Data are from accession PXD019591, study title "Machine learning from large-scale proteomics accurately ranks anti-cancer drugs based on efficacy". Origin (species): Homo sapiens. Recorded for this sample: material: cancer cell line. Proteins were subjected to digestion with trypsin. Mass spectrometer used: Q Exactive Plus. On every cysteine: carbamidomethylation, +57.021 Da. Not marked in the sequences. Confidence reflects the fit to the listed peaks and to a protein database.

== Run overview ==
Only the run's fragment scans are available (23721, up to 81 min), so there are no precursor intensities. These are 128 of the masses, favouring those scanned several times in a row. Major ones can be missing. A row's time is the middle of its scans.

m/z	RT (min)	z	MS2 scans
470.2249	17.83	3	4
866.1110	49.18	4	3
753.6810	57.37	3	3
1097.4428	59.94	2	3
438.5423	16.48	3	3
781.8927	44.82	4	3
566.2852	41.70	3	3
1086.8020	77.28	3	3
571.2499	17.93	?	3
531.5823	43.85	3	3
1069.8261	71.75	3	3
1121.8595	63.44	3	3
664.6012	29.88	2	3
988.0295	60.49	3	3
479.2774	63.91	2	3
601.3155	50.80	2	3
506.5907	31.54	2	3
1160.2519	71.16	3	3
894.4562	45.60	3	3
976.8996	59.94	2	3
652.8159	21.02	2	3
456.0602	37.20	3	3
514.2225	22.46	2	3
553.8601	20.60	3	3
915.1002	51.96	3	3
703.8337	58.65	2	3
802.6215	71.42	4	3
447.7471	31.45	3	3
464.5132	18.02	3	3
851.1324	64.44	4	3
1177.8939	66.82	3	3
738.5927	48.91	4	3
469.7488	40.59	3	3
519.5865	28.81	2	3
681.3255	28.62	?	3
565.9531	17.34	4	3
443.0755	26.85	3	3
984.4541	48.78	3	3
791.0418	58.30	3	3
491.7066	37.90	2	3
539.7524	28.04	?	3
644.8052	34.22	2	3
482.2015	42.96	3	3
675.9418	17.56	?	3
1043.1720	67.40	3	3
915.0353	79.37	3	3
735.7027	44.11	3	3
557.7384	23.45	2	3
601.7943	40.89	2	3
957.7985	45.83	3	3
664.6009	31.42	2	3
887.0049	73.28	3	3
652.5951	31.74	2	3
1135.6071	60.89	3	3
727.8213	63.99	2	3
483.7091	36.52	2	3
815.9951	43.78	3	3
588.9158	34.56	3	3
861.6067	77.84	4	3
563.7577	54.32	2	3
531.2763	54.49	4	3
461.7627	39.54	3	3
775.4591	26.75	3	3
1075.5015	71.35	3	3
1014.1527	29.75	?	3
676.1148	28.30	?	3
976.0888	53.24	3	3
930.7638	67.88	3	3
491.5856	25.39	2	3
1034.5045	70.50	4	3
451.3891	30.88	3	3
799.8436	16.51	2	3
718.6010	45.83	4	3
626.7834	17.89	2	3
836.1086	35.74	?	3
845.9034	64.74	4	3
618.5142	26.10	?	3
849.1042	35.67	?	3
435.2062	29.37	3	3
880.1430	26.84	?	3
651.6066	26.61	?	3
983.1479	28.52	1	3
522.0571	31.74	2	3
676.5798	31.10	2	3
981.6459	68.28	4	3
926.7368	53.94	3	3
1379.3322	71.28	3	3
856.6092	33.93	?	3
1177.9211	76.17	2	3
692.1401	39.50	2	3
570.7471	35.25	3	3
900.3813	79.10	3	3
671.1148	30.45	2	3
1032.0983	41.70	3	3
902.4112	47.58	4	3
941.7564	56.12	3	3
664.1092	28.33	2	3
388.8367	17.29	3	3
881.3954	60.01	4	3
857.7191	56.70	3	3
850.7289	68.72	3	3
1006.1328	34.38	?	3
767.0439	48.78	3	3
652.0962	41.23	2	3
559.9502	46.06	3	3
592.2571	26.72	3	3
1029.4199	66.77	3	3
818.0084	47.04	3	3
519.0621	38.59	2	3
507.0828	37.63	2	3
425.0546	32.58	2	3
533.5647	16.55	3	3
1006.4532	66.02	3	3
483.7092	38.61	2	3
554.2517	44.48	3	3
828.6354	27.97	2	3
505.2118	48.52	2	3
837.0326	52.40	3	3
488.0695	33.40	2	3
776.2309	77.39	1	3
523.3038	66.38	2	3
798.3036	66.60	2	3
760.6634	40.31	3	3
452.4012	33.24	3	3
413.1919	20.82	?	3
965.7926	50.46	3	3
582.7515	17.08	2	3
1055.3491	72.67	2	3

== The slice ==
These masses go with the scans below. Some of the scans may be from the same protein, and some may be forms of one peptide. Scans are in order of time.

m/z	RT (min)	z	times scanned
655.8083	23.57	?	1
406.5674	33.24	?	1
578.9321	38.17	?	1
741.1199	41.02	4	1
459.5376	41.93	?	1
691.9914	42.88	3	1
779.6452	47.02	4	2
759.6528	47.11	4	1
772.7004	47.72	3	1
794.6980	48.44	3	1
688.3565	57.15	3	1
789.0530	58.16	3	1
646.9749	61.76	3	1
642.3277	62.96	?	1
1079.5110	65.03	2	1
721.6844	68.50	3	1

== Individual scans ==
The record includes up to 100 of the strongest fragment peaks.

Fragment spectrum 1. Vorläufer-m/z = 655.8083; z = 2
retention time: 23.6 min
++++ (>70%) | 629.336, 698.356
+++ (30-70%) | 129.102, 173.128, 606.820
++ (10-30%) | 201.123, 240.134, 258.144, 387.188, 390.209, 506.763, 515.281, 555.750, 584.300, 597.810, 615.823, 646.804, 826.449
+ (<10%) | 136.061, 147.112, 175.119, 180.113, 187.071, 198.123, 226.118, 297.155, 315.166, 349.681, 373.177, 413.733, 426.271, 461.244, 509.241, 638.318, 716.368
Possible peptides:
#1 SLGEKS[Phospho]PAASGAR: 99%
Protein: Surfeit locus protein 6 (SURF6, O75683)
Peak labels:
ion	m/z
y1	175.12
y4	390.21
y5	461.24
y7	629.34
y11^2+	555.75
b2	201.12
b3	258.14
b4	387.19
b5	515.28
y8-H3PO4	698.36
y8-H3PO4^2+	349.68
y9-H3PO4	826.45
y9-H3PO4^2+	413.73
y11-H3PO4^2+	506.76
b3-H2O	240.13
b6-H3PO4	584.30
a2	173.13
precursor-H3PO4^2+	606.82
precursor-H2O^2+	646.80
internal-GE	187.07
internal-GEK-H2O	297.16
internal-GEK	315.17

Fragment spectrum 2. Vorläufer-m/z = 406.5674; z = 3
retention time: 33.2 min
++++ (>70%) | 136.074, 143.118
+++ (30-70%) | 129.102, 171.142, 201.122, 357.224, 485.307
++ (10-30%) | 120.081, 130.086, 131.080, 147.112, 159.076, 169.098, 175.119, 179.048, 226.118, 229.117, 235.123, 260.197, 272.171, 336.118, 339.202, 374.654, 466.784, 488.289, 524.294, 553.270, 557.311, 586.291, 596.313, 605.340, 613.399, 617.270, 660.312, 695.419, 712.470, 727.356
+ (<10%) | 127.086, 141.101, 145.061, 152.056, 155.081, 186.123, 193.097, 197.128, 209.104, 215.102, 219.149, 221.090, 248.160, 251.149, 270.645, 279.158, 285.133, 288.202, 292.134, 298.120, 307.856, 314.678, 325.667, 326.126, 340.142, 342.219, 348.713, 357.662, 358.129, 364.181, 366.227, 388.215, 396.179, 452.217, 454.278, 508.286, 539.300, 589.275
Possible peptides:
#1 AVDGYVKPQIK: 98%
Protein: Signal transducer and activator of transcription 5A (STAT5A, P42229) (or a close relative)
Peak labels:
ion	m/z
y1	147.11
y2	260.20
y4	485.31
y5	613.40
y6	712.47
y8^2+	466.78
y9^2+	524.29
y1-H2O	129.10
y1-NH3	130.09
a2	143.12
internal-DGY	336.12
internal-PQI	339.20
internal-YVKP	488.29
immonium Y	136.07

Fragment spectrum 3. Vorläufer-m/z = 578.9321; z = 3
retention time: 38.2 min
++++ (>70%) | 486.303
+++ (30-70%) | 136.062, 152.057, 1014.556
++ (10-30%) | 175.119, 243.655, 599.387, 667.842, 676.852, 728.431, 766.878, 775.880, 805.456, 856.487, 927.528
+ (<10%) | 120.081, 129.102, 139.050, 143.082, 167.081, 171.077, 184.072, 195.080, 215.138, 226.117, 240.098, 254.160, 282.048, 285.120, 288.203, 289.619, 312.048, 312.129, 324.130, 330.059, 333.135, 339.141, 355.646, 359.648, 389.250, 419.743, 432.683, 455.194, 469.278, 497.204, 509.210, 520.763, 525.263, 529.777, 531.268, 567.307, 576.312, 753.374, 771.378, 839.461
Possible peptides:
#1 NS[Phospho]TGSGHSAQELPTIR: 95%
Protein: Unconventional prefoldin RPB5 interactor 1 (URI1, O94763)
Peak labels:
ion	m/z
y1	175.12
y2	288.20
y3	389.25
y4	486.30
y4^2+	243.66
y5	599.39
y6	728.43
y7	856.49
y8	927.53
y9	1014.56
y10^2+	576.31
y13^2+	676.85
b2	282.05
y4-NH3	469.28
y7-NH3	839.46
y7-H2O^2+	419.74
y10-H2O^2+	567.31
y13-H2O^2+	667.84
b2-H3PO4	184.07
b3-H3PO4	285.12
b7-H3PO4^2+	312.13
b8-H3PO4^2+	355.65
b10-H3PO4^2+	455.19
internal-TI	215.14
internal-GSGH	339.14

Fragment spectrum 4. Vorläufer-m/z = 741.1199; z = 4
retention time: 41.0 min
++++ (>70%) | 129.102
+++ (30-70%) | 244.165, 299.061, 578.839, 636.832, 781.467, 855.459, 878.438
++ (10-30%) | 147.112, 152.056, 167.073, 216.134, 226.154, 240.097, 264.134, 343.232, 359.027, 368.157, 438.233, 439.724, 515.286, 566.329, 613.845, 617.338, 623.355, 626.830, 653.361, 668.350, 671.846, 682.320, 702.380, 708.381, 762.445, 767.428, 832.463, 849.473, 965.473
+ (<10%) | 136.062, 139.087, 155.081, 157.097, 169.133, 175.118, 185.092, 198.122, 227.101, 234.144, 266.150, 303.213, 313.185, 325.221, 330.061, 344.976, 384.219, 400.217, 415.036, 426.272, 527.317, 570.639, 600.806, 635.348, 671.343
Possible peptides: not identified

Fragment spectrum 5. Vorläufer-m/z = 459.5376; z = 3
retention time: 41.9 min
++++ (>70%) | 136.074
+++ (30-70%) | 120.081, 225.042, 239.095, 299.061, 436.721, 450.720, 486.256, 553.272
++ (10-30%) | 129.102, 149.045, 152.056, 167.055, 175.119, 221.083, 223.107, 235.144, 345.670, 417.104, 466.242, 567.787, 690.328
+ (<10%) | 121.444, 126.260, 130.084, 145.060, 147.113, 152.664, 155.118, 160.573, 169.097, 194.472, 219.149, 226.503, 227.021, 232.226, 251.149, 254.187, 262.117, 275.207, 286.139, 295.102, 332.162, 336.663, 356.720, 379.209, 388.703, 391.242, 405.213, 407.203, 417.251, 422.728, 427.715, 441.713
Possible peptides:
#1 GSYVS[Phospho]IHSSGFR: 99%
Protein: Spliceosome RNA helicase DDX39B (DDX39B, Q13838) (or a close relative)
Peak labels:
ion	m/z
y1	175.12
y3	379.21
y4	466.24
y5	553.27
y6	690.33
y6^2+	345.67
b2	145.06
y6-H2O^2+	336.66
y8-H3PO4^2+	436.72
y9-H3PO4^2+	486.26
y10-H3PO4^2+	567.79
b8-H3PO4^2+	407.20
internal-IH	251.15
immonium F	120.08
immonium Y	136.07

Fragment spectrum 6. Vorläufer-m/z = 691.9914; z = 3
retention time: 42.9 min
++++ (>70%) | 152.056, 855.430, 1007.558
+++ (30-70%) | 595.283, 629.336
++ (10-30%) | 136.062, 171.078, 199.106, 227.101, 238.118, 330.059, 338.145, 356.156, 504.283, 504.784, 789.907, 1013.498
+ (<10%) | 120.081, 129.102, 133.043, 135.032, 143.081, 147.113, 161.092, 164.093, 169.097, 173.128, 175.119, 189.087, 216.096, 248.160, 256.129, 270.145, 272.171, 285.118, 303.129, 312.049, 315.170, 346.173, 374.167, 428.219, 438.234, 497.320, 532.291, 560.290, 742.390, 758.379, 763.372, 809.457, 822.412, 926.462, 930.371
Possible peptides:
#1 AQSS[Phospho]PAAPASLSAPEPASQAR: 75%
#2 AQS[Phospho]SPAAPASLSAPEPASQAR: 20%
Protein: Histone deacetylase 7 (HDAC7, Q8WUI4)
Peak labels for the leading candidate:
ion	m/z
y1	175.12
y6	629.34
y6^2+	315.17
y7	758.38
y8	855.43
y8^2+	428.22
y9	926.46
y10	1013.50
b4-H3PO4	356.16
b7-H3PO4	595.28
b9-H3PO4	763.37
b10-H2O	930.37
internal-PAS-H2O	238.12
internal-PAS	256.13

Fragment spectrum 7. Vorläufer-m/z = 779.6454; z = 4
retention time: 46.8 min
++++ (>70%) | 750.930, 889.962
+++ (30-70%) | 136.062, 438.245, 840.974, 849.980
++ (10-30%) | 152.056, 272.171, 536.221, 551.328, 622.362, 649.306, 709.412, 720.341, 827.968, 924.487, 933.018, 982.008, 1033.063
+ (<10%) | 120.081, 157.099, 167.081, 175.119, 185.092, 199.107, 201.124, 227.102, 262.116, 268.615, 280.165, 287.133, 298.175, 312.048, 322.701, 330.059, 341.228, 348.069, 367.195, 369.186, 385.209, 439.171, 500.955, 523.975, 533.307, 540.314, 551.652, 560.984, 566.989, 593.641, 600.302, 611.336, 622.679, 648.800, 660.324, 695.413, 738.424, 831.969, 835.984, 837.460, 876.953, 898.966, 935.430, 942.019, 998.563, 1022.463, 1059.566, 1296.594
Possible peptides:
#1 ALRPPHGPPRPGALT[Phospho]PTPSLSSQALPS[Phospho]PR: 95%
Protein: Endothelial cell-selective adhesion molecule (ESAM, Q96AP7)
Peak labels:
ion	m/z
y1	175.12
y2	272.17
y3	439.17
y4	536.22
y4^2+	268.62
y5	649.31
y6	720.34
y8	935.43
y9	1022.46
y12^2+	660.32
b3	341.23
b10^2+	540.31
b14^2+	709.41
b17^2+	898.97
y4-H3PO4	438.25
y5-H3PO4	551.33
y6-H3PO4	622.36
y8-H3PO4	837.46
y9-H3PO4	924.49
y12-H3PO4^2+	611.34
b15-H3PO4^2+	750.93
b17-H3PO4^2+	849.98
b17-H2O^2+	889.96
b19-H3PO4^2+	942.02
b19-H2O^2+	982.01
b20-H3PO4^2+	998.56
internal-PS-CO	157.10
internal-PS-H2O	167.08
internal-PS	185.09
internal-PT	199.11
internal-SL	201.12
internal-PSL-H2O	280.17
internal-SQA	287.13
internal-PSL	298.18
internal-PSLS	385.21

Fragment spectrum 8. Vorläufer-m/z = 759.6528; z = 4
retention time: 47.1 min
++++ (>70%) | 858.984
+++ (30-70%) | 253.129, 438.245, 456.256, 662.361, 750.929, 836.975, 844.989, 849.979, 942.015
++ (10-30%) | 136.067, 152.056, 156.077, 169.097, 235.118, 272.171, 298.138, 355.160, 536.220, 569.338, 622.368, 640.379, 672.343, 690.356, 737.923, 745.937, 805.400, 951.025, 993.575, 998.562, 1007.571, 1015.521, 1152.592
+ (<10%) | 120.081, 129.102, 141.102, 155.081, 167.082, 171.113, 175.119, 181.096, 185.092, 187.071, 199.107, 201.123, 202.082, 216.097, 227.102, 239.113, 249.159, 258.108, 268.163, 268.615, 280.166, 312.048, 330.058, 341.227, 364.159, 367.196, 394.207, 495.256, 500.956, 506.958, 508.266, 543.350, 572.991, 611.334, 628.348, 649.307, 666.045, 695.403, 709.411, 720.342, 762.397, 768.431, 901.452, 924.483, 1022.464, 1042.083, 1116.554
Compared with scan 7, the neutral mass is about 79.97 Da lighter. Shared peaks include that scan's b14^2+, y1, y2, y4, y4^2+, y5, y6 and y9. Shifted by that mass, divided by the ion's charge: scan 7's b17^2+ to 858.98.
Possible peptides:
#1 ALRPPHGPPRPGALTPTPSLSSQALPS[Phospho]PR: 75%
#2 ALRPPHGPPRPGALTPTPSLSS[Phospho]QALPSPR: 5%
#3 ALRPPHGPPRPGALTPTPSLS[Phospho]SQALPSPR: 5%
Protein: Endothelial cell-selective adhesion molecule (ESAM, Q96AP7)
Peak labels for the leading candidate:
ion	m/z
y1	175.12
y2	272.17
y4	536.22
y4^2+	268.62
y5	649.31
y6	720.34
y9	1022.46
b3	341.23
b14^2+	709.41
b15^3+	506.96
b17^2+	858.98
b17^3+	572.99
b19^2+	951.03
b20^2+	1007.57
y4-H3PO4	438.25
y6-H3PO4	622.37
y9-H3PO4	924.48
y12-H3PO4^2+	611.33
b15-H2O^2+	750.93
b17-H2O^2+	849.98
b19-H2O^2+	942.02
b20-H2O^2+	998.56
b21-H2O^2+	1042.08
internal-GP	155.08
internal-PS-H2O	167.08
internal-TP-CO	171.11
internal-TP-H2O	181.10
internal-PS	185.09
internal-TP	199.11
internal-SL	201.12
internal-SQ	216.10
internal-PH	235.12

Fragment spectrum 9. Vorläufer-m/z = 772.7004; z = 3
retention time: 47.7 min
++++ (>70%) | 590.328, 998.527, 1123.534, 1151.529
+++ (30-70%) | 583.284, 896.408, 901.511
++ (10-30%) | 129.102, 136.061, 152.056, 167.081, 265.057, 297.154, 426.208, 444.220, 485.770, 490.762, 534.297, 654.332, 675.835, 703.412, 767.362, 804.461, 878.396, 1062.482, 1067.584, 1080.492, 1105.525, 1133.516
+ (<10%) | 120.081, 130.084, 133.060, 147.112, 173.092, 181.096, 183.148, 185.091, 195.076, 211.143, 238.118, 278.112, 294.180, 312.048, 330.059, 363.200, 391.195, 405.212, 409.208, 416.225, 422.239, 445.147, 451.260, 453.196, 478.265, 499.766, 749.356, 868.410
Possible peptides:
#1 EASRPPEEPSAPS[Phospho]PTLPAQFK: 99%
Protein: Negative elongation factor A (NELFA, Q9H3P2)
Peak labels:
ion	m/z
y1	147.11
y2	294.18
y3	422.24
y5	590.33
y6	703.41
y7	804.46
y8	901.51
y8^2+	451.26
y10^2+	583.28
b4	444.22
b7	767.36
b8	896.41
b10	1080.49
b11	1151.53
y1-H2O	129.10
y1-NH3	130.08
y3-NH3	405.21
y9-H3PO4^2+	485.77
y10-H3PO4	1067.58
y10-H3PO4^2+	534.30
b4-H2O	426.21
b7-H2O	749.36
b8-H2O	878.40
b10-H2O	1062.48
b11-H2O	1133.52
a2	173.09
a4	416.23
a8	868.41
a11	1123.53
internal-PS-H2O	167.08
internal-LP-CO	183.15
internal-PS	185.09
internal-LP	211.14
internal-PS[Phospho]	265.06
internal-PAQ	297.15
internal-PPEE	453.20
immonium F	120.08

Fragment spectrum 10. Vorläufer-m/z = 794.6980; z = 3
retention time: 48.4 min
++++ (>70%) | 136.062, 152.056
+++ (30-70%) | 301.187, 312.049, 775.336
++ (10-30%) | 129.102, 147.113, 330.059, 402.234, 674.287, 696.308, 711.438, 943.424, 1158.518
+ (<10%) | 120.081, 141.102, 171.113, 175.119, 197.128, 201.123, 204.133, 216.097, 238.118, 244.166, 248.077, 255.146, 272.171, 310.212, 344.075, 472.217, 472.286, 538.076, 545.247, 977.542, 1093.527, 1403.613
Possible peptides:
#1 SRWDETPASQMGGST[Phospho]PVLTPGK: 65%
#2 SRWDETPASQMGGS[Phospho]TPVLTPGK: 30%
Protein: Splicing factor 3B subunit 1 (SF3B1, O75533)
Peak labels for the leading candidate:
ion	m/z
y1	147.11
y2	204.13
y3	301.19
y4	402.23
y7	711.44
y11	1093.53
b4	545.25
b5	674.29
b6	775.34
b8	943.42
b8^2+	472.22
b10	1158.52
b13	1403.61
y1-H2O	129.10
internal-PVL	310.21

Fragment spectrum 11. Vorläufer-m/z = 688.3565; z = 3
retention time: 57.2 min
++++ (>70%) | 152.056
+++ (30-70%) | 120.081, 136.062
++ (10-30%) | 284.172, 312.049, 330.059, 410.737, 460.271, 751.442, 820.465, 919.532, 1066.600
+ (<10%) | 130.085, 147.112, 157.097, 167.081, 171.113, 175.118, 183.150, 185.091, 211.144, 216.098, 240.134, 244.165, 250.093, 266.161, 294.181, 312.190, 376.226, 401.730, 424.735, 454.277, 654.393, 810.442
Possible peptides:
#1 TPLSTGGTLAFVS[Phospho]PSLAVHK: 90%
Protein: Transcriptional repressor p66-alpha (GATAD2A, Q86YP4)
Peak labels:
ion	m/z
y1	147.11
y2	284.17
y4	454.28
y6	654.39
y7	751.44
y7^2+	376.23
b3	312.19
y1-NH3	130.09
y2-H2O	266.16
y8-H3PO4	820.47
y8-H3PO4^2+	410.74
y9-H3PO4	919.53
y9-H3PO4^2+	460.27
y10-H3PO4	1066.60
b3-H2O	294.18
b9-H2O	810.44
a2	171.11
internal-PS-CO	157.10
internal-PS-H2O	167.08
internal-PL-CO	183.15
internal-PS	185.09
internal-PL	211.14
internal-TGG	216.10
immonium F	120.08

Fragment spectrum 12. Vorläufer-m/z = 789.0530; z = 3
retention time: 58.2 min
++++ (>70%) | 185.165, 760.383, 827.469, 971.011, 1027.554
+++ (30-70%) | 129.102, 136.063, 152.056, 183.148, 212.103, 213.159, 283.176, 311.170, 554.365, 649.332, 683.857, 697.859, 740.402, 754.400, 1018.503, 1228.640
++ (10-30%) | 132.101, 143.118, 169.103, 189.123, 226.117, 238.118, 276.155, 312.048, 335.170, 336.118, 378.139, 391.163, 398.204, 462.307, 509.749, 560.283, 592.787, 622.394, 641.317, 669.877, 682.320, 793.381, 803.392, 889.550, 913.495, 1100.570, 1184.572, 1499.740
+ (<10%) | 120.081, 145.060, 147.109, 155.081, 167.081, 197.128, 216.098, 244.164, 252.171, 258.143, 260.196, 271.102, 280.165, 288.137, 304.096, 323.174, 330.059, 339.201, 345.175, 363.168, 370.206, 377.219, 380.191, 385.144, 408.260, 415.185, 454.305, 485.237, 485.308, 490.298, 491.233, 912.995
Possible peptides:
#1 LPTTDGAHPQPIS[Phospho]PIPGGVSSSGL: 90%
Protein: Endothelial cell-selective adhesion molecule (ESAM, Q96AP7)
Peak labels:
ion	m/z
y1	132.10
y2	189.12
y3	276.16
y9	760.38
b8	793.38
b10	1018.50
b10^2+	509.75
b12	1228.64
b15^2+	803.39
y3-H2O	258.14
y4-H2O	345.18
b13-H3PO4^2+	649.33
b14-H3PO4^2+	697.86
b15-H3PO4^2+	754.40
a2	183.15
internal-PGG	212.10
internal-PGGV	311.17
internal-PQP	323.17
internal-QPI	339.20
internal-PIS[Phospho]	378.14
internal-PGGVS	398.20
internal-PTTD	415.19
internal-PGGVSS	485.24

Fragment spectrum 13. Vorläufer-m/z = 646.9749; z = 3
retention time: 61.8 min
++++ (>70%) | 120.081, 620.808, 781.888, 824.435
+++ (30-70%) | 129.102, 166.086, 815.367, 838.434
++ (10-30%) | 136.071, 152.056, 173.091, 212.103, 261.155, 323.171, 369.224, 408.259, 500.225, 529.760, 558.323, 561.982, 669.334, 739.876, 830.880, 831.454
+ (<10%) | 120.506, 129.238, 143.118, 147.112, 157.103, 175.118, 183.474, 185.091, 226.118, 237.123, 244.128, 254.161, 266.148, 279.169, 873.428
Possible peptides:
#1 RPMDSLDSRLS[Phospho]PPAGLF: 95%
Protein: Signal transducer and activator of transcription 5A (STAT5A, P42229)
Peak labels:
ion	m/z
y1	166.09
y2	279.17
b2	254.16
b4	500.23
b7	815.37
b9^2+	529.76
b15^2+	830.88
b11-H3PO4^2+	620.81
b12-H3PO4^2+	669.33
b15-H3PO4^2+	781.89
b16-H3PO4^2+	838.43
internal-PAG	226.12
internal-PPA	266.15
internal-PPAG	323.17
immonium F	120.08

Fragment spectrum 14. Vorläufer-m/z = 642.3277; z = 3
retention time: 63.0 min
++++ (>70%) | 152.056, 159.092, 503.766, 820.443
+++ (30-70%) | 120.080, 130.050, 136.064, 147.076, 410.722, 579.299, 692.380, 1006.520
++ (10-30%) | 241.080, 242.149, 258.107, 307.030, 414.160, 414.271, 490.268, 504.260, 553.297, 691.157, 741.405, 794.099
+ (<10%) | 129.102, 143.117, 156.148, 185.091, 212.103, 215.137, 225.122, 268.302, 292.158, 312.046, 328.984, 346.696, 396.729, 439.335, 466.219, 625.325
Possible peptides: unidentified

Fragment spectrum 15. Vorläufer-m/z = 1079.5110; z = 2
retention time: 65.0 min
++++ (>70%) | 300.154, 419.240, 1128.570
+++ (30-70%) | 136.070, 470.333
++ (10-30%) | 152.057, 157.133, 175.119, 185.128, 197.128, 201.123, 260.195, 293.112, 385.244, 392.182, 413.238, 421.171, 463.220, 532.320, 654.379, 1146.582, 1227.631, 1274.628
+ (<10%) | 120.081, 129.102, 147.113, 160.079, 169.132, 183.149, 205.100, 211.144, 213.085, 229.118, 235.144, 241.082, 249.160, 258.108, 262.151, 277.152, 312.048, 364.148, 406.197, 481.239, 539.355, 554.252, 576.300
Possible peptides:
#1 AIDIYEQVGTNAMDS[Phospho]PLLK: 99%
Protein: Alpha-soluble NSF attachment protein (NAPA, P54920)
Peak labels:
ion	m/z
y1	147.11
y2	260.20
y4	470.33
b2	185.13
b3	300.15
b4	413.24
b5	576.30
y1-H2O	129.10
y5-H3PO4	539.36
y6-H3PO4	654.38
y11-H3PO4	1128.57
y12-H3PO4	1227.63
a2	157.13
a4	385.24
internal-PL-CO	183.15
internal-ID-CO	201.12
internal-PL	211.14
internal-ID	229.12
internal-IY-CO	249.16
internal-EQ	258.11
internal-IY	277.15
internal-YE	293.11
internal-DIY	392.18
internal-IYE	406.20
internal-YEQ	421.17

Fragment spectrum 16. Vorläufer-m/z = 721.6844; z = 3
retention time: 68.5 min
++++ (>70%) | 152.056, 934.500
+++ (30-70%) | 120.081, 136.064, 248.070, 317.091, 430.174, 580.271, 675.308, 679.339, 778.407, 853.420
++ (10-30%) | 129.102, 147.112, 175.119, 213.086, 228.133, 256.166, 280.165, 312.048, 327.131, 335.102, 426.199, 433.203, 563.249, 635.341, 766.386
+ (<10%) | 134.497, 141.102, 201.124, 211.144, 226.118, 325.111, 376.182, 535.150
Possible peptides:
#1 [Carbamyl]-GM[Oxidation]SLNLEPDNVGVVVFGNDK: 90%
Protein: ATP synthase F(1) complex subunit alpha, mitochondrial (ATP5F1A, P25705)
Peak labels:
ion	m/z
y1	147.11
y3	376.18
y4	433.20
y5	580.27
y6	679.34
y7	778.41
y9	934.50
b2	248.07
b3	335.10
b6	675.31
y1-H2O	129.10
y5-NH3	563.25
b3-H2O	317.09
b4-H2O	430.17
internal-SL	201.12
internal-PD	213.09
internal-LN	228.13
internal-VGV	256.17
internal-PDN	327.13
internal-PDNV	426.20
immonium F	120.08

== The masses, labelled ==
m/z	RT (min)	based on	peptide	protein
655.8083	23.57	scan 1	SLGEKS[Phospho]PAASGAR	SURF6
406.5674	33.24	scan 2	AVDGYVKPQIK	STAT5A (or a close relative)
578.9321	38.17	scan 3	NS[Phospho]TGSGHSAQELPTIR	URI1
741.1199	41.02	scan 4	no label	-
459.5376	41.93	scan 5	GSYVS[Phospho]IHSSGFR	DDX39B (or a close relative)
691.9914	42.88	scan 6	AQSS[Phospho]PAAPASLSAPEPASQAR (site uncertain)	HDAC7
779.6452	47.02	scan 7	ALRPPHGPPRPGALT[Phospho]PTPSLSSQALPS[Phospho]PR	ESAM
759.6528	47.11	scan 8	ALRPPHGPPRPGALTPTPSLSSQALPS[Phospho]PR (site uncertain)	ESAM
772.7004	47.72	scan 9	EASRPPEEPSAPS[Phospho]PTLPAQFK	NELFA
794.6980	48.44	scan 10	SRWDETPASQMGGST[Phospho]PVLTPGK (site uncertain)	SF3B1
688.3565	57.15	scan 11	TPLSTGGTLAFVS[Phospho]PSLAVHK	GATAD2A
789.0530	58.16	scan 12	LPTTDGAHPQPIS[Phospho]PIPGGVSSSGL	ESAM
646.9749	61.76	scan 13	RPMDSLDSRLS[Phospho]PPAGLF	STAT5A
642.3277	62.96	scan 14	no label	-
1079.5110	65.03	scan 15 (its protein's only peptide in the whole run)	AIDIYEQVGTNAMDS[Phospho]PLLK	NAPA (rests on one peptide)
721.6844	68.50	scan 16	[Carbamyl]-GM[Oxidation]SLNLEPDNVGVVVFGNDK	ATP5F1A

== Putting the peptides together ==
- Scans 2 and 13: 2 peptides of Signal transducer and activator of transcription 5A (STAT5A, P42229). These scans cover residues 690-700 and 770-786 of its 794 residues. 1 of the peptides could also come from a close relative.
- Scans 7, 8 and 12: 2 peptides of Endothelial cell-selective adhesion molecule (ESAM, Q96AP7). These scans cover residues 318-370 of its 390 residues.